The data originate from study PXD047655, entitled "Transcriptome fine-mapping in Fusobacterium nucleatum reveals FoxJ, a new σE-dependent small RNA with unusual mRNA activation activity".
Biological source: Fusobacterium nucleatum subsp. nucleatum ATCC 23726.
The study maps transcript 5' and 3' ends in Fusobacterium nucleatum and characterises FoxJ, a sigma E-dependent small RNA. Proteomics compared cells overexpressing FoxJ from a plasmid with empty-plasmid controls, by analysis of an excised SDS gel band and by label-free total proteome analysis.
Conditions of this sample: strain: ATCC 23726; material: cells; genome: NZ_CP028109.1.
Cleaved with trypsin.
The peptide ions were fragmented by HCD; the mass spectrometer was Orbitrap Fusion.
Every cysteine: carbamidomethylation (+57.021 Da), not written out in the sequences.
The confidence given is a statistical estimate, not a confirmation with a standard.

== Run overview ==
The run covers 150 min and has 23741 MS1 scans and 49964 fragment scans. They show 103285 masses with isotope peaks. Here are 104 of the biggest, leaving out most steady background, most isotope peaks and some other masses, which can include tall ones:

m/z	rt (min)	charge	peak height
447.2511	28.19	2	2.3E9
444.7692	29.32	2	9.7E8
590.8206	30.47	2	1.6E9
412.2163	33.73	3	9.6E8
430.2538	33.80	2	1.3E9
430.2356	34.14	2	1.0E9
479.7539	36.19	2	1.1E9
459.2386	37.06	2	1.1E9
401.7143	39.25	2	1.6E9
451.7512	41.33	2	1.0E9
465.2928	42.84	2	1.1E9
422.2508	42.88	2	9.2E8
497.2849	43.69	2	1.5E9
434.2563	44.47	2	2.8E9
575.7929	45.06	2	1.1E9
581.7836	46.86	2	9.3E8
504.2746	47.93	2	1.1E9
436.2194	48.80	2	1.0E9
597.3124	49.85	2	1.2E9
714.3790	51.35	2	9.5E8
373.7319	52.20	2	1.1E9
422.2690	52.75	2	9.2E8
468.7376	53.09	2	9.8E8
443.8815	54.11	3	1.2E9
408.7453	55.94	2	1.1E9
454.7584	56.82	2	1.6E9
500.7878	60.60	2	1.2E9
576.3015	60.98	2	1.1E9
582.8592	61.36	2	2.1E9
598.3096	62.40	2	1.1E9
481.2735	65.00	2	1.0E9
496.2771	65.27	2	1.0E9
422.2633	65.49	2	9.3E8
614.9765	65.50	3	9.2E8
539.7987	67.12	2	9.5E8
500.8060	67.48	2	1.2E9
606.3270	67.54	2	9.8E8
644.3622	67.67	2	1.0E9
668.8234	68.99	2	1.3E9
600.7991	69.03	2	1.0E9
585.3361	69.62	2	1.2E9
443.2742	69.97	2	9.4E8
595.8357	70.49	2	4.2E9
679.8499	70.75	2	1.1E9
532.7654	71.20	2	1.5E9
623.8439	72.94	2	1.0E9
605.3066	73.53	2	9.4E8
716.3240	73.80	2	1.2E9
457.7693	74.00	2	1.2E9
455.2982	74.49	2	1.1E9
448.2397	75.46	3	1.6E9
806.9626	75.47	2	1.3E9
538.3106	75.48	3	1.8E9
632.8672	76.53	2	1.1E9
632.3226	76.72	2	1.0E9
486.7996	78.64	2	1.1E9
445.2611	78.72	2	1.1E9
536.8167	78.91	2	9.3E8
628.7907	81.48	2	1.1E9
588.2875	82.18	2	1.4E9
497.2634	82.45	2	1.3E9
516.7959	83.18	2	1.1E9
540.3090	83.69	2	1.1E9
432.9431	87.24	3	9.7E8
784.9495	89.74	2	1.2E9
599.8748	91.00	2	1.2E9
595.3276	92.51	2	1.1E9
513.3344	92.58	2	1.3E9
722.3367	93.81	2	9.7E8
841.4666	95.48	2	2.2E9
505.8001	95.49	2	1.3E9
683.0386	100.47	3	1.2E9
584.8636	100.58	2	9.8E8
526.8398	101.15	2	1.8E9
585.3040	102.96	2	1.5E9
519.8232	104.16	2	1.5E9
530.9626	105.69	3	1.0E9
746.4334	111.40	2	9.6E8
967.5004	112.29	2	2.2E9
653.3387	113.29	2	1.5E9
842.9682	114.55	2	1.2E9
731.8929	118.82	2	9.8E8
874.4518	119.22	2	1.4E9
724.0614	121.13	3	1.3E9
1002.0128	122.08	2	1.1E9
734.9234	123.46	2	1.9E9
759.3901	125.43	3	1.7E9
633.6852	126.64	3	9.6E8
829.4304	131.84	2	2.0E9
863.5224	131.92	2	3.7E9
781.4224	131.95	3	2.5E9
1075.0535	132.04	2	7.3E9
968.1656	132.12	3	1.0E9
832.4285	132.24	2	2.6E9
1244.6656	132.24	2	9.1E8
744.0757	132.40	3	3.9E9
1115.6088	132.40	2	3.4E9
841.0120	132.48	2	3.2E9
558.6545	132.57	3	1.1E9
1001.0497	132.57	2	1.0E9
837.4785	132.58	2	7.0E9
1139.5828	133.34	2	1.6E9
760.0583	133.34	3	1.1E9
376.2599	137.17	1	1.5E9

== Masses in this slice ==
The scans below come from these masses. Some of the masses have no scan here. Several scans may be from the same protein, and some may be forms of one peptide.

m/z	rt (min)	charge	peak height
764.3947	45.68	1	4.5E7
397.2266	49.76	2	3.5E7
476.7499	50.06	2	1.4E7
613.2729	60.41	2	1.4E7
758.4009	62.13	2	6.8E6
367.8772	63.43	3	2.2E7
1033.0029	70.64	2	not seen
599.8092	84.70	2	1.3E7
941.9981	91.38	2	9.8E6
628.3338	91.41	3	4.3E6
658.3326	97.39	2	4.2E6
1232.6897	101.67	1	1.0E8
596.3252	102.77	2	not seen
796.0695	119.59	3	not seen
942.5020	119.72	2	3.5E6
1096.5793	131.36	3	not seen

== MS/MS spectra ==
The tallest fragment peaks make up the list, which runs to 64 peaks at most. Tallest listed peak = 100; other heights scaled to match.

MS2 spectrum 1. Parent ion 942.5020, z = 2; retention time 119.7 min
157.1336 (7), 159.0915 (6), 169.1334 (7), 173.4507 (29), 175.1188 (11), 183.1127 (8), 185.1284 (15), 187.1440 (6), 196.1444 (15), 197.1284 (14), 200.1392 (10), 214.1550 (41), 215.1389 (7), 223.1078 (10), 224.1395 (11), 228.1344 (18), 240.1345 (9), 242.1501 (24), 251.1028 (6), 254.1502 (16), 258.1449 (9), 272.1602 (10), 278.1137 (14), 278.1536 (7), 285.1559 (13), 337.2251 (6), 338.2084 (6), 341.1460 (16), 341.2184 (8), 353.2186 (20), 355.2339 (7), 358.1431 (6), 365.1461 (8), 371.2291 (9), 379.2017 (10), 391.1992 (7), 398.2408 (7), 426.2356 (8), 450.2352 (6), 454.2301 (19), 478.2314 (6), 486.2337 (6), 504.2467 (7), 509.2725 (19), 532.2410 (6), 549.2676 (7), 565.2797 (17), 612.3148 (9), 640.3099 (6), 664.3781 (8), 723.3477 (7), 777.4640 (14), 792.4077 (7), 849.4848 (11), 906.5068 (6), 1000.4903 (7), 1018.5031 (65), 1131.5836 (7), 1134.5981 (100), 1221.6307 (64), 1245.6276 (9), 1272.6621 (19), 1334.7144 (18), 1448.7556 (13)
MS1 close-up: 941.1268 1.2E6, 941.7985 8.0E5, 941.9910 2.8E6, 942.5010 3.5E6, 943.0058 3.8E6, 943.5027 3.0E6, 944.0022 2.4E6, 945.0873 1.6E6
Proposed sequence: QILNGLNIPENLWTMK [90%]
Protein: ABC transporter, ATP-binding protein (uup, D5RCY8)
Labelled peaks:
m/z 278.1536: y(2) +MK
m/z 379.2017: y(3) +T
m/z 565.2797: y(4) +W
m/z 792.4077: y(6) +NL
m/z 1018.5031: y(8) +PE
m/z 1131.5836: y(9) +I
m/z 1245.6276: y(10) +N
m/z 242.1501: b(2) +QI
m/z 355.2339: b(3) +L
m/z 1000.4903: y(8)-18
m/z 224.1395: b(2)-18
m/z 337.2251: b(3)-18
m/z 338.2084: b(3)-17
m/z 509.2725: b(5)-17
m/z 849.4848: b(8)-17
m/z 214.1550: a(2)
m/z 285.1559: int(LNG)
m/z 341.1460: int(PEN)
m/z 341.2184: int(ILN)
m/z 398.2408: int(ILNG)
m/z 454.2301: int(NIPE)
m/z 640.3099: int(PENLW)
m/z 159.0915: imm W
Probable co-eluting peptide: LASYNLSPMELYNIVR, charge 2, m/z 941.99; its peaks: y(1) 175.1188, b(2) 185.1284, b(3) 272.1602, b(5) 549.2676, y(5) 664.3781, y(6) 777.4640, y(7) 906.5068, y(9) 1134.5981, y(10) 1221.6307, y(11) 1334.7144, y(12) 1448.7556

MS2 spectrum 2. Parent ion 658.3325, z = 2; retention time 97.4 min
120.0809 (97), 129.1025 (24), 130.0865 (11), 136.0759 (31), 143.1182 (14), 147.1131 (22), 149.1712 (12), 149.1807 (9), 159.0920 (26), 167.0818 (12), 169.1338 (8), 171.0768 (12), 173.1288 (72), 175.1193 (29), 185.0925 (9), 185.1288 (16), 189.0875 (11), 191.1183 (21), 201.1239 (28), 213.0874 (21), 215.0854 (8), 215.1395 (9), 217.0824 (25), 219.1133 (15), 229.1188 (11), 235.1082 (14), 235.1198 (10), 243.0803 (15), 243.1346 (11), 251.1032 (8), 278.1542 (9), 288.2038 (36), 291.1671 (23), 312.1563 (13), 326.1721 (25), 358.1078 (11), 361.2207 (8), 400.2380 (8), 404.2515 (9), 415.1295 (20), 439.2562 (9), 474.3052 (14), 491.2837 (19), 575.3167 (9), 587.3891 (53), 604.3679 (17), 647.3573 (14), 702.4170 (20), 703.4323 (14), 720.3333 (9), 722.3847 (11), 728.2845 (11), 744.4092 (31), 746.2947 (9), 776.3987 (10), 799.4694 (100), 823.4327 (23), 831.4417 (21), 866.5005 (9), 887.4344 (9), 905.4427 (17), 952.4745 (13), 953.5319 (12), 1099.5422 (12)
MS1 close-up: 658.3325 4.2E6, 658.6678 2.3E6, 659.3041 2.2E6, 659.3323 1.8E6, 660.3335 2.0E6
Proposed sequence: unknown

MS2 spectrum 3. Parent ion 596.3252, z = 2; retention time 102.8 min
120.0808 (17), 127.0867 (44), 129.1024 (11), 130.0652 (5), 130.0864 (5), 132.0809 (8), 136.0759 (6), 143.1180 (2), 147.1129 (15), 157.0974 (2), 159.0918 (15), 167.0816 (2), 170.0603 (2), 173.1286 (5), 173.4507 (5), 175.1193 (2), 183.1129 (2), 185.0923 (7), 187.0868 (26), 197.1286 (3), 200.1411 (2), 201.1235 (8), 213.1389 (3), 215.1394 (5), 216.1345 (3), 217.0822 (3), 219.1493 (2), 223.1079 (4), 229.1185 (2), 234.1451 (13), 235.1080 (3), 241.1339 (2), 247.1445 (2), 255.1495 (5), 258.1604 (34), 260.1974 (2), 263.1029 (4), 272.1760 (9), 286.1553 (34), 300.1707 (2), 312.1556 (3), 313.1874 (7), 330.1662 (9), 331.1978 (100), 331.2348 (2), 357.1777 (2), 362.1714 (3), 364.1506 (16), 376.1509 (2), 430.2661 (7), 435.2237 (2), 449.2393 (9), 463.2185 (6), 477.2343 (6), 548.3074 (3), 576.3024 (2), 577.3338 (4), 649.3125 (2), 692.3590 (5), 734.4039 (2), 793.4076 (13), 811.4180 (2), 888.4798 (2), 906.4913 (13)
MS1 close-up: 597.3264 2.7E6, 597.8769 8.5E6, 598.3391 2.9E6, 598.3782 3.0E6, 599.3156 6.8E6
Proposed sequence: VWLTDFVPSK [99%]
Protein: Probable RNA 2'-phosphotransferase (kptA, Q8R5N7)
Labelled peaks:
m/z 147.1129: y(1) +K
m/z 234.1451: y(2) +S
m/z 331.1978: y(3) +P
m/z 430.2661: y(4) +V
m/z 577.3338: y(5) +F
m/z 692.3590: y(6) +D
m/z 793.4076: y(7) +T
m/z 906.4913: y(8) +L
m/z 286.1553: b(2) +VW
m/z 129.1024: y(1)-18
m/z 130.0864: y(1)-17
m/z 216.1345: y(2)-18
m/z 313.1874: y(3)-18
m/z 888.4798: y(8)-18
m/z 258.1604: a(2)
m/z 157.0974: int(PS-28)
m/z 167.0816: int(PS-18)
m/z 185.0923: int(PS)
m/z 197.1286: int(VP)
m/z 215.1394: int(LT)
m/z 217.0822: int(TD)
m/z 219.1493: int(FV-28)
m/z 235.1080: int(DF-28)
m/z 247.1445: int(FV)
m/z 263.1029: int(DF)
m/z 272.1760: int(WL-28)
m/z 300.1707: int(WL)
m/z 312.1556: int(LTD-18)
m/z 330.1662: int(LTD)
m/z 362.1714: int(DFV)
m/z 364.1506: int(TDF)
m/z 463.2185: int(TDFV)
m/z 477.2343: int(LTDF)
m/z 120.0808: imm F
m/z 159.0918: imm W

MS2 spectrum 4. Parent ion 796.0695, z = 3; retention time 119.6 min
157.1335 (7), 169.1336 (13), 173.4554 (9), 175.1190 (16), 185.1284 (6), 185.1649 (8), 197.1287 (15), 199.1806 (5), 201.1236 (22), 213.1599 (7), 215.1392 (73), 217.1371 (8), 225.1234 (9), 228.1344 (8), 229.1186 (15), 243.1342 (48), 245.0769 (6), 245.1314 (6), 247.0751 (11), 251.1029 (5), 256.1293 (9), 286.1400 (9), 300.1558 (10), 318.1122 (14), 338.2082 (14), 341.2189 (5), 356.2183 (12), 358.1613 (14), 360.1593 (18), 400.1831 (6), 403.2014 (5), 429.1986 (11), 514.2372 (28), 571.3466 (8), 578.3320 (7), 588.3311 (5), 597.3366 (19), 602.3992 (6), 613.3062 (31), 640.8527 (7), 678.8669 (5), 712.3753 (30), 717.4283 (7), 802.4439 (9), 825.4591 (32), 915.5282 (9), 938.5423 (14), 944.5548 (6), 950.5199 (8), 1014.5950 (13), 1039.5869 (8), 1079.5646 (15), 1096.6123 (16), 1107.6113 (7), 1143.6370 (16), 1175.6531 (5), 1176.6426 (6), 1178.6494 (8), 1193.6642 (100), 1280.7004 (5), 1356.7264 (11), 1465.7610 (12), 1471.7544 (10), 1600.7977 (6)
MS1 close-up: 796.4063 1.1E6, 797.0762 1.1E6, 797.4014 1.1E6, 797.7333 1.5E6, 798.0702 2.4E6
Proposed sequence: EILMDALEDYPGTILVVSHDR [99%]
Protein: ABC transporter, ATP-binding protein (uup, D5RCY8)
Labelled peaks:
m/z 175.1190: y(1) +R
m/z 514.2372: y(4) +SHD
m/z 613.3062: y(5) +V
m/z 712.3753: y(6) +V
m/z 825.4591: y(7) +L
m/z 938.5423: y(8) +I
m/z 1039.5869: y(9) +T
m/z 1096.6123: y(10) +G
m/z 1193.6642: y(11) +P
m/z 597.3366: y(11)^2
m/z 1356.7264: y(12) +Y
m/z 678.8669: y(12)^2
m/z 1471.7544: y(13) +D
m/z 1600.7977: y(14) +E
m/z 243.1342: b(2) +EI
m/z 356.2183: b(3) +L
m/z 1175.6531: y(11)-18
m/z 1176.6426: y(11)-17
m/z 588.3311: y(11)-18^2
m/z 225.1234: b(2)-18
m/z 338.2082: b(3)-18
m/z 215.1392: a(2)
m/z 157.1335: int(AL-28)
m/z 185.1284: int(AL)
m/z 185.1649: int(LV-28)
m/z 213.1599: int(LV)
m/z 217.1371: int(LM-28)
m/z 245.0769: int(ED)
m/z 245.1314: int(LM)
m/z 247.0751: int(MD)
m/z 256.1293: int(PGT)
m/z 300.1558: int(DAL)
m/z 318.1122: int(MDA)
m/z 358.1613: int(LED)
m/z 360.1593: int(LMD)
m/z 429.1986: int(DALE)
Probable co-eluting peptide: DLGNIEEAYIEVVK, charge 2, m/z 796.41; its peaks: b(2) 229.1186, b(3) 286.1400, b(4) 400.1831, y(8) 950.5199, y(9) 1079.5646

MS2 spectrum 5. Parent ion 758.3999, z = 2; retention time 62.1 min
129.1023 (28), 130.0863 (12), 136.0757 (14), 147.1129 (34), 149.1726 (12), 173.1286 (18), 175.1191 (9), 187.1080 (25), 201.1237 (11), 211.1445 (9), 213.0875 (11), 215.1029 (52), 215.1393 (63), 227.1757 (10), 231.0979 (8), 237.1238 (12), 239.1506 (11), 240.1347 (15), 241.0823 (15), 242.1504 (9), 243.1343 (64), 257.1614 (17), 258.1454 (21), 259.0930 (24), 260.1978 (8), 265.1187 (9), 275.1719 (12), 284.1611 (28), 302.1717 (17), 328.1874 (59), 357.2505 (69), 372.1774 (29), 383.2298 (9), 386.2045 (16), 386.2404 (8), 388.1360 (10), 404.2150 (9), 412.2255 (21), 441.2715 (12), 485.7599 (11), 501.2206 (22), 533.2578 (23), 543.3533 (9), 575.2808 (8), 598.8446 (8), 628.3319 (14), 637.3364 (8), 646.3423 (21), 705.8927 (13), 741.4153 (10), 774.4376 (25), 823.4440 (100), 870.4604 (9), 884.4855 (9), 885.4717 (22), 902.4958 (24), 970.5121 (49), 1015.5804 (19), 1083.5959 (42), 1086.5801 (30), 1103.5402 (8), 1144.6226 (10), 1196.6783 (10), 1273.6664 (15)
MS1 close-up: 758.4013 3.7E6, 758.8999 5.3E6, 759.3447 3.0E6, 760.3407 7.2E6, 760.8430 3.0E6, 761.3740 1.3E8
Proposed sequence: LEEEIQKIEEQK [99%]
Protein: ABC transporter, ATP-binding protein (uup, D5RCY8)
Labelled peaks:
m/z 147.1129: y(1) +K
m/z 275.1719: y(2) +Q
m/z 404.2150: y(3) +E
m/z 533.2578: y(4) +E
m/z 646.3423: y(5) +I
m/z 774.4376: y(6) +K
m/z 902.4958: y(7) +Q
m/z 1015.5804: y(8) +I
m/z 1144.6226: y(9) +E
m/z 1273.6664: y(10) +E
m/z 637.3364: y(10)^2
m/z 243.1343: b(2) +LE
m/z 372.1774: b(3) +E
m/z 501.2206: b(4) +E
m/z 870.4604: b(7) +IQK
m/z 129.1023: y(1)-18
m/z 130.0863: y(1)-17
m/z 257.1614: y(2)-18
m/z 258.1454: y(2)-17
m/z 386.2045: y(3)-18
m/z 628.3319: y(5)-18
m/z 884.4855: y(7)-18
m/z 885.4717: y(7)-17
m/z 215.1393: a(2)
m/z 388.1360: int(EEE)

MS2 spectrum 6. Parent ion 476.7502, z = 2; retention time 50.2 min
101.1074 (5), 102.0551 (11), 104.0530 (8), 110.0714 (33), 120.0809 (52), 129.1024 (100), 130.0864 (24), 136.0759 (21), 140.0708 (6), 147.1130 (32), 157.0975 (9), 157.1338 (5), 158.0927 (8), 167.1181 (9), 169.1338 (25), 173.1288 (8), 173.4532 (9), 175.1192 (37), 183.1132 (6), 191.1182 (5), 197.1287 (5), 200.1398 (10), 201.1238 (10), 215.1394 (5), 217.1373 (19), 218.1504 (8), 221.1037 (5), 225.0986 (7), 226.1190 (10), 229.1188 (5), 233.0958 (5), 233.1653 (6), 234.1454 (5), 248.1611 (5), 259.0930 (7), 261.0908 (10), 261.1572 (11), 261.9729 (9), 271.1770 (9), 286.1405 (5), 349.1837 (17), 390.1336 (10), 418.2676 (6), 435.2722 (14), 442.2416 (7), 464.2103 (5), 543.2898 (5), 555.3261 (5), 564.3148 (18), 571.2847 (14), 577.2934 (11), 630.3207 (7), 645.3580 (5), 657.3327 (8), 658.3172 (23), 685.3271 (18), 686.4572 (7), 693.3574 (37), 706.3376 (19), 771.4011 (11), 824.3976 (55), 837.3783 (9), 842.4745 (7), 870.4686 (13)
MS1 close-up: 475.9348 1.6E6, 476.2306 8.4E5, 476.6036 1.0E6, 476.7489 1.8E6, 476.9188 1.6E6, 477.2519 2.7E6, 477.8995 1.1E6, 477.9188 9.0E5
Proposed sequence: KMEEFIR [99%]
Protein: ABC transporter, ATP-binding protein (uup, D5RCY8)
Labelled peaks:
m/z 175.1192: y(1) +R
m/z 435.2722: y(3) +FI
m/z 564.3148: y(4) +E
m/z 693.3574: y(5) +E
m/z 824.3976: y(6) +M
m/z 158.0927: y(1)-17
m/z 271.1770: y(2)-17
m/z 101.1074: a(1)
m/z 390.1336: int(MEE)
m/z 102.0551: imm E
m/z 104.0530: imm M
m/z 120.0809: imm F
Probable co-eluting peptide: RDLGENVGVEVNK, charge 3, m/z 476.92; its peaks: y(1) 147.1130, y(2) 261.1572, b(4) 442.2416, b(5) 571.2847, y(6) 645.3580, b(6) 685.3271

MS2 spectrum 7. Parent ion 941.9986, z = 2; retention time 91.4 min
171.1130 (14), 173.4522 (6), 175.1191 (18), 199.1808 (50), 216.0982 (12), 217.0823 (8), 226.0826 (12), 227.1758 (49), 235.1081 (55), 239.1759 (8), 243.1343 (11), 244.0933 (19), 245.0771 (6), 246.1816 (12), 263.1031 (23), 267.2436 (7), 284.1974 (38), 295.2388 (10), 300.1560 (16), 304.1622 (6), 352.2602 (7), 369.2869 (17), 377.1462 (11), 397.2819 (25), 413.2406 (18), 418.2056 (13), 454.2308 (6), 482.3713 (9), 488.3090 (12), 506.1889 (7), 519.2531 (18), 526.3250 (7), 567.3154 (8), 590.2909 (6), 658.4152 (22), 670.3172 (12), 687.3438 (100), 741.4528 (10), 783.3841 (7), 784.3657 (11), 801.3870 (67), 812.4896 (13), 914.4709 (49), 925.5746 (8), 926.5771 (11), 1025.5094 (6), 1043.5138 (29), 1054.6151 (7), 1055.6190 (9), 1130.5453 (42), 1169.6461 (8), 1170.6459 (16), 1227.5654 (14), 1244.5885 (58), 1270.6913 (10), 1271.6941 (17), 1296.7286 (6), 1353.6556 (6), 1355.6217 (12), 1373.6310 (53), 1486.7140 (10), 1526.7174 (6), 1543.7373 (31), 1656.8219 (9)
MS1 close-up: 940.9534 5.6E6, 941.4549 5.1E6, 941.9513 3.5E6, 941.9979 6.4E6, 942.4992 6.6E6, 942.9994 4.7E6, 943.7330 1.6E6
Proposed sequence: LLLGLENSEINPATNER [99%]
Protein: ABC transporter, ATP-binding protein (uup, D5RCY8)
Labelled peaks:
m/z 175.1191: y(1) +R
m/z 304.1622: y(2) +E
m/z 418.2056: y(3) +N
m/z 519.2531: y(4) +T
m/z 590.2909: y(5) +A
m/z 687.3438: y(6) +P
m/z 801.3870: y(7) +N
m/z 914.4709: y(8) +I
m/z 1043.5138: y(9) +E
m/z 1130.5453: y(10) +S
m/z 1244.5885: y(11) +N
m/z 1373.6310: y(12) +E
m/z 1486.7140: y(13) +L
m/z 1543.7373: y(14) +G
m/z 1656.8219: y(15) +L
m/z 227.1758: b(2) +LL
m/z 397.2819: b(4) +LG
m/z 670.3172: y(6)-17
m/z 784.3657: y(7)-17
m/z 1025.5094: y(9)-18
m/z 1227.5654: y(11)-17
m/z 1355.6217: y(12)-18
m/z 1526.7174: y(14)-17
m/z 199.1808: a(2)
m/z 369.2869: a(4)
m/z 171.1130: int(LG)
m/z 216.0982: int(TN)
m/z 217.0823: int(SE)
m/z 226.0826: int(EN-18)
m/z 243.1343: int(LE)
m/z 244.0933: int(EN)
m/z 284.1974: int(LLG)
m/z 300.1560: int(GLE)
m/z 413.2406: int(LGLE)
m/z 454.2308: int(EINP)

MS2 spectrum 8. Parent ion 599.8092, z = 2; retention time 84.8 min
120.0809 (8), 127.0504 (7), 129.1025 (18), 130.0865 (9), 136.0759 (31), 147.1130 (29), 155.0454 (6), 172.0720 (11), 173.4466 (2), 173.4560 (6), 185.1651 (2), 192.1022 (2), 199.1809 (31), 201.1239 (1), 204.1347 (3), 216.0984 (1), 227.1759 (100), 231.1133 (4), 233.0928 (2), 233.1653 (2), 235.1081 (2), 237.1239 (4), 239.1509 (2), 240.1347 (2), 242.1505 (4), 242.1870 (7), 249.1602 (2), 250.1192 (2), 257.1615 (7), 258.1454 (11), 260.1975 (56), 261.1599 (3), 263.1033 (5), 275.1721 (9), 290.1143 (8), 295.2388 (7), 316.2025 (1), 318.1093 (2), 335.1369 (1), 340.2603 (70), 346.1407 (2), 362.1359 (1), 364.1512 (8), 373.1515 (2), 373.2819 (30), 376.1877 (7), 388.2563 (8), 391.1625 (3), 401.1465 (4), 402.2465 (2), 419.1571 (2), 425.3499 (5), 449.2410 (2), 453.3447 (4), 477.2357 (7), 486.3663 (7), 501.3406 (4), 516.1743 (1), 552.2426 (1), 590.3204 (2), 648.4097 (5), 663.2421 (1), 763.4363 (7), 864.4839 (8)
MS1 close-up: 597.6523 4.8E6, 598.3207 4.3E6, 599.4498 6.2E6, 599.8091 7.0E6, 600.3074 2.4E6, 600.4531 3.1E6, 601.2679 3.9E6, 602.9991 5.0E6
Proposed sequence: GNYTDFLIQK [99%]
Protein: ABC transporter, ATP-binding protein (uup, D5RCY8)
Labelled peaks:
m/z 147.1130: y(1) +K
m/z 275.1721: y(2) +Q
m/z 388.2563: y(3) +I
m/z 501.3406: y(4) +L
m/z 648.4097: y(5) +F
m/z 763.4363: y(6) +D
m/z 864.4839: y(7) +T
m/z 172.0720: b(2) +GN
m/z 335.1369: b(3) +Y
m/z 129.1025: y(1)-18
m/z 130.0865: y(1)-17
m/z 257.1615: y(2)-18
m/z 258.1454: y(2)-17
m/z 155.0454: b(2)-17
m/z 318.1093: b(3)-17
m/z 419.1571: b(4)-17
m/z 346.1407: int(TDF-18)
m/z 364.1512: int(TDF)
m/z 376.1877: int(DFL)
m/z 477.2357: int(TDFL)
m/z 120.0809: imm F
m/z 136.0759: imm Y

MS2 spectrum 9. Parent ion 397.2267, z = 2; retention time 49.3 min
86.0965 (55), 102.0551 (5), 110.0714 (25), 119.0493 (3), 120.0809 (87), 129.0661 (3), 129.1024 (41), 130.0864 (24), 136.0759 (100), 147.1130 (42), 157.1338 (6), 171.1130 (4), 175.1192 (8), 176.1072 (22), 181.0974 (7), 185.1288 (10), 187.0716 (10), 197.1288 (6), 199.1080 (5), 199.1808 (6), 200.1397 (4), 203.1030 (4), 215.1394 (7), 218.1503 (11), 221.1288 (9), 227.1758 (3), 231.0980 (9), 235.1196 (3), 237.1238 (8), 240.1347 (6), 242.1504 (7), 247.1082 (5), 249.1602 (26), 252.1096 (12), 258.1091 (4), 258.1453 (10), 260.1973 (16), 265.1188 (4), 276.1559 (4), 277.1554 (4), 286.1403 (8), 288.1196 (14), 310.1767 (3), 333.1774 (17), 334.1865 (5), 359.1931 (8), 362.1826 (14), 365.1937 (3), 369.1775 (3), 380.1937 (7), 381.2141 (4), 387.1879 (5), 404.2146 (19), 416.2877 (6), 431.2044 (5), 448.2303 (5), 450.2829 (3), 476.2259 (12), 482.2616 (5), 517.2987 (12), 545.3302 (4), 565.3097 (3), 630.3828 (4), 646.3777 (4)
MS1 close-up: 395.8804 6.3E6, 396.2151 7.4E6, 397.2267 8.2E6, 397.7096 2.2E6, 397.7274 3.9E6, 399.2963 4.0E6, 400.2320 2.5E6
Proposed sequence: YLLAGEK [95%]
Protein: ABC transporter, ATP-binding protein (uup, D5RCY8)
Labelled peaks:
m/z 147.1130: y(1) +K
m/z 276.1559: y(2) +E
m/z 333.1774: y(3) +G
m/z 404.2146: y(4) +A
m/z 517.2987: y(5) +L
m/z 630.3828: y(6) +L
m/z 277.1554: b(2) +YL
m/z 129.1024: y(1)-18
m/z 130.0864: y(1)-17
m/z 258.1453: y(2)-18
m/z 387.1879: y(4)-17
m/z 249.1602: a(2)
m/z 129.0661: int(AG)
m/z 157.1338: int(LA-28)
m/z 185.1288: int(LA)
m/z 187.0716: int(GE)
m/z 199.1808: int(LL-28)
m/z 227.1758: int(LL)
m/z 242.1504: int(LAG)
m/z 258.1091: int(AGE)
m/z 86.0965: imm L/I
m/z 102.0551: imm E
m/z 136.0759: imm Y

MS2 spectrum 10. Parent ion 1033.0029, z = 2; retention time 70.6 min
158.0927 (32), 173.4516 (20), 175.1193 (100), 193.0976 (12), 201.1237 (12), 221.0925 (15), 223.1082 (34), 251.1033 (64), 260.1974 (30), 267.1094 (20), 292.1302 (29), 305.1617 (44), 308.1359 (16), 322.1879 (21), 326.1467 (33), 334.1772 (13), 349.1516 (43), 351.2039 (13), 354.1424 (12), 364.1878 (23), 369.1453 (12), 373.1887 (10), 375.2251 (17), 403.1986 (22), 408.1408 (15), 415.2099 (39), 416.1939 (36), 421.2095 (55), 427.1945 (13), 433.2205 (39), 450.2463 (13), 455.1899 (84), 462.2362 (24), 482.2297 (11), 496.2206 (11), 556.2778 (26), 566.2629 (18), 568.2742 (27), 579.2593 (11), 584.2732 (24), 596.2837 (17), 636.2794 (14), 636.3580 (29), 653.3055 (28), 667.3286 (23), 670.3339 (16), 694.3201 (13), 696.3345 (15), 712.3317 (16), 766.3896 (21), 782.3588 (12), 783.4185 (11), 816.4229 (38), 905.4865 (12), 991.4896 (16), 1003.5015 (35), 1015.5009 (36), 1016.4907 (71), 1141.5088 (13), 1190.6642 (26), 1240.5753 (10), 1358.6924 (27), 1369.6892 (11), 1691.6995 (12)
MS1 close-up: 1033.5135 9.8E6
Proposed sequence: no confident match

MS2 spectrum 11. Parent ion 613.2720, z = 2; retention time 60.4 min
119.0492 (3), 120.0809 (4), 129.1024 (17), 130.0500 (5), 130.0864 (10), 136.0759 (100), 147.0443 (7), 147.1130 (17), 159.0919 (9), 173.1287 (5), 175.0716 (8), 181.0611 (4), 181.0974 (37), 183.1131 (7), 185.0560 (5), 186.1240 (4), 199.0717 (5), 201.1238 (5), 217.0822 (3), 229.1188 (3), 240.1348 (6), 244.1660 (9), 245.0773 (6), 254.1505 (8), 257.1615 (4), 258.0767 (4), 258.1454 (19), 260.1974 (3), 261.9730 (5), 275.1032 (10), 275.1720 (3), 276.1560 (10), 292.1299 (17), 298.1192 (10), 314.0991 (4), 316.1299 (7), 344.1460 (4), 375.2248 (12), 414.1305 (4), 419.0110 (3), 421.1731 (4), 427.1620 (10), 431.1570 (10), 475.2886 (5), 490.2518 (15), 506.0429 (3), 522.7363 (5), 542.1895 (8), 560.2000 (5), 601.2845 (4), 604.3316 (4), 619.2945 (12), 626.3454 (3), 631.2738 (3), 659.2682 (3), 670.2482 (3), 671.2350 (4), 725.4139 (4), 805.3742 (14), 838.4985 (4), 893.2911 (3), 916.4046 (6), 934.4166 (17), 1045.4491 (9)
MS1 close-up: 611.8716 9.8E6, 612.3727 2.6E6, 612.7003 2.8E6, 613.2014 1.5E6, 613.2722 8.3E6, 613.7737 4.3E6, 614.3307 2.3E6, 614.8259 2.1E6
Proposed sequence: YQEWEDVEK [99%]
Protein: ABC transporter, ATP-binding protein (uup, D5RCY8)
Labelled peaks:
m/z 147.1130: y(1) +K
m/z 276.1560: y(2) +E
m/z 375.2248: y(3) +V
m/z 490.2518: y(4) +D
m/z 619.2945: y(5) +E
m/z 805.3742: y(6) +W
m/z 934.4166: y(7) +E
m/z 292.1299: b(2) +YQ
m/z 421.1731: b(3) +E
m/z 129.1024: y(1)-18
m/z 130.0864: y(1)-17
m/z 258.1454: y(2)-18
m/z 601.2845: y(5)-18
m/z 916.4046: y(7)-18
m/z 1045.4491: y(8)-17
m/z 522.7363: y(8)-18^2
m/z 275.1032: b(2)-17
m/z 201.1238: int(VE-28)
m/z 217.0822: int(ED-28)
m/z 229.1188: int(VE)
m/z 245.0773: int(ED)
m/z 298.1192: int(EW-18)
m/z 316.1299: int(EW)
m/z 344.1460: int(EDV)
m/z 431.1570: int(WED)
m/z 560.2000: int(EWED)
m/z 136.0759: imm Y
m/z 159.0919: imm W

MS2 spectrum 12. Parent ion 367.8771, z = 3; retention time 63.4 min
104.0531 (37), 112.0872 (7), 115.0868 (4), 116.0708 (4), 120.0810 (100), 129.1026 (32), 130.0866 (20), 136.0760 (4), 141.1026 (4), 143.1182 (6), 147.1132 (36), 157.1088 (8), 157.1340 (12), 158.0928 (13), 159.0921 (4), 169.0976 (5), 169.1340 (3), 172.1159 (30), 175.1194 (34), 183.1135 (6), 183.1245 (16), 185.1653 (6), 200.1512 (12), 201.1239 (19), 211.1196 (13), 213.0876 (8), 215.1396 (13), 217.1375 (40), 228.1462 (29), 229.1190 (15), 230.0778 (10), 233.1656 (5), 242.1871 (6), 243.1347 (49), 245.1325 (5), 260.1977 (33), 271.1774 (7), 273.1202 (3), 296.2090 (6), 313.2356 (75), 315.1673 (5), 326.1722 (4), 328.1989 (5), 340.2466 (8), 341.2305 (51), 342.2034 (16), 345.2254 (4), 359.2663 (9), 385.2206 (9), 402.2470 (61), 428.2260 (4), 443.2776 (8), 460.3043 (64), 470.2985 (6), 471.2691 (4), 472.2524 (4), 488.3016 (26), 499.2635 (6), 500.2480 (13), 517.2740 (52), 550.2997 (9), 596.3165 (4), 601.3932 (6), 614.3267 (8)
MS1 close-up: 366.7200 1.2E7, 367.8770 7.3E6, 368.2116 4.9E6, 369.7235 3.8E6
Proposed sequence: unidentified

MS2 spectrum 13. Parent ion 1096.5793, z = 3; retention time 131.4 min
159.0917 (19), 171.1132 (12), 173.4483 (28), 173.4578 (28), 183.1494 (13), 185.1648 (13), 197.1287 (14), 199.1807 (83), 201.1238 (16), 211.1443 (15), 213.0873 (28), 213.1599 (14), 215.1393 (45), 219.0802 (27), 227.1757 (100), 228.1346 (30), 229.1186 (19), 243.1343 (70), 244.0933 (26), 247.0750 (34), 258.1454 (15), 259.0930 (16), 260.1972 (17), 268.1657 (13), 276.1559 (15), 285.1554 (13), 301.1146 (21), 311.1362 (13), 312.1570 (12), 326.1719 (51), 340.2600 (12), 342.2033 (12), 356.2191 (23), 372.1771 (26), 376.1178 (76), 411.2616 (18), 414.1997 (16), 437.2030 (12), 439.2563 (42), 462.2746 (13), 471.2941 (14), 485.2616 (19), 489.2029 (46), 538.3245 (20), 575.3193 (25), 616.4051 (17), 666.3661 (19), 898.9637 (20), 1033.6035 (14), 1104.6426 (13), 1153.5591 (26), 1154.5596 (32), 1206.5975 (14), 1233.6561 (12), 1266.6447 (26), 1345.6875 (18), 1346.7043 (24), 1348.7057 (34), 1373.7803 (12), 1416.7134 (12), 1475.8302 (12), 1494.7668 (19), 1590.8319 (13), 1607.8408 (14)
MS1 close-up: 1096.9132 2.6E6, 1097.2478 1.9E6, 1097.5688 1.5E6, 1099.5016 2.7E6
Proposed sequence: ILLEEPDLLVLDEPTNHLDLTSIEWLEK [90%]
Protein: ABC transporter, ATP-binding protein (uup, D5RCY8)
Labelled peaks:
m/z 276.1559: y(2) +EK
m/z 575.3193: y(4) +WL
m/z 227.1757: b(2) +IL
m/z 340.2600: b(3) +L
m/z 258.1454: y(2)-18
m/z 1348.7057: b(24)-17^2
m/z 199.1807: a(2)
m/z 326.1719: int(PDL)
m/z 342.2033: int(DLL)
m/z 356.2191: int(LLE)
m/z 372.1771: int(LEE)
m/z 439.2563: int(PDLL)
m/z 485.2616: int(LLEE)
m/z 538.3245: int(PDLLV)
m/z 159.0917: imm W
Probable co-eluting peptide: DMELIELNEAFAAQSLGVIK, charge 2, m/z 1096.07; its peaks: b(2) 247.0750, y(2) 260.1972, b(3) 376.1178, b(4) 489.2029, y(6) 616.4051, y(10) 1033.6035, y(11) 1104.6426

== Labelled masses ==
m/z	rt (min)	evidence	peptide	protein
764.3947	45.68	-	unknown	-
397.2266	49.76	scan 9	YLLAGEK	uup
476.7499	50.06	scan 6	KMEEFIR	uup
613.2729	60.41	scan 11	YQEWEDVEK	uup
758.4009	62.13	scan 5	LEEEIQKIEEQK	uup
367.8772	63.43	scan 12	unknown	-
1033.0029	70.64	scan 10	unknown	-
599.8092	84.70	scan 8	GNYTDFLIQK	uup
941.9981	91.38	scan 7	LLLGLENSEINPATNER	uup
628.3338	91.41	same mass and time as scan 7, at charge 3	LLLGLENSEINPATNER	uup
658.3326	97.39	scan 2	unknown	-
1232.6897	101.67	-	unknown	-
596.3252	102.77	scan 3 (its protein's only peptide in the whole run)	VWLTDFVPSK	kptA (rests on one peptide)
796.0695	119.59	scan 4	EILMDALEDYPGTILVVSHDR	uup
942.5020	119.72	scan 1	QILNGLNIPENLWTMK	uup
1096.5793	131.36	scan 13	ILLEEPDLLVLDEPTNHLDLTSIEWLEK	uup

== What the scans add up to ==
- Scans 1, 4, 5, 6, 7, 8, 9, 11 and 13: 9 peptides of ABC transporter, ATP-binding protein (uup, D5RCY8). These scans cover residues 48-64, 150-165, 182-209, 248-257, 277-283, 484-504, 570-581, 588-594 and 618-626 of its 631 residues.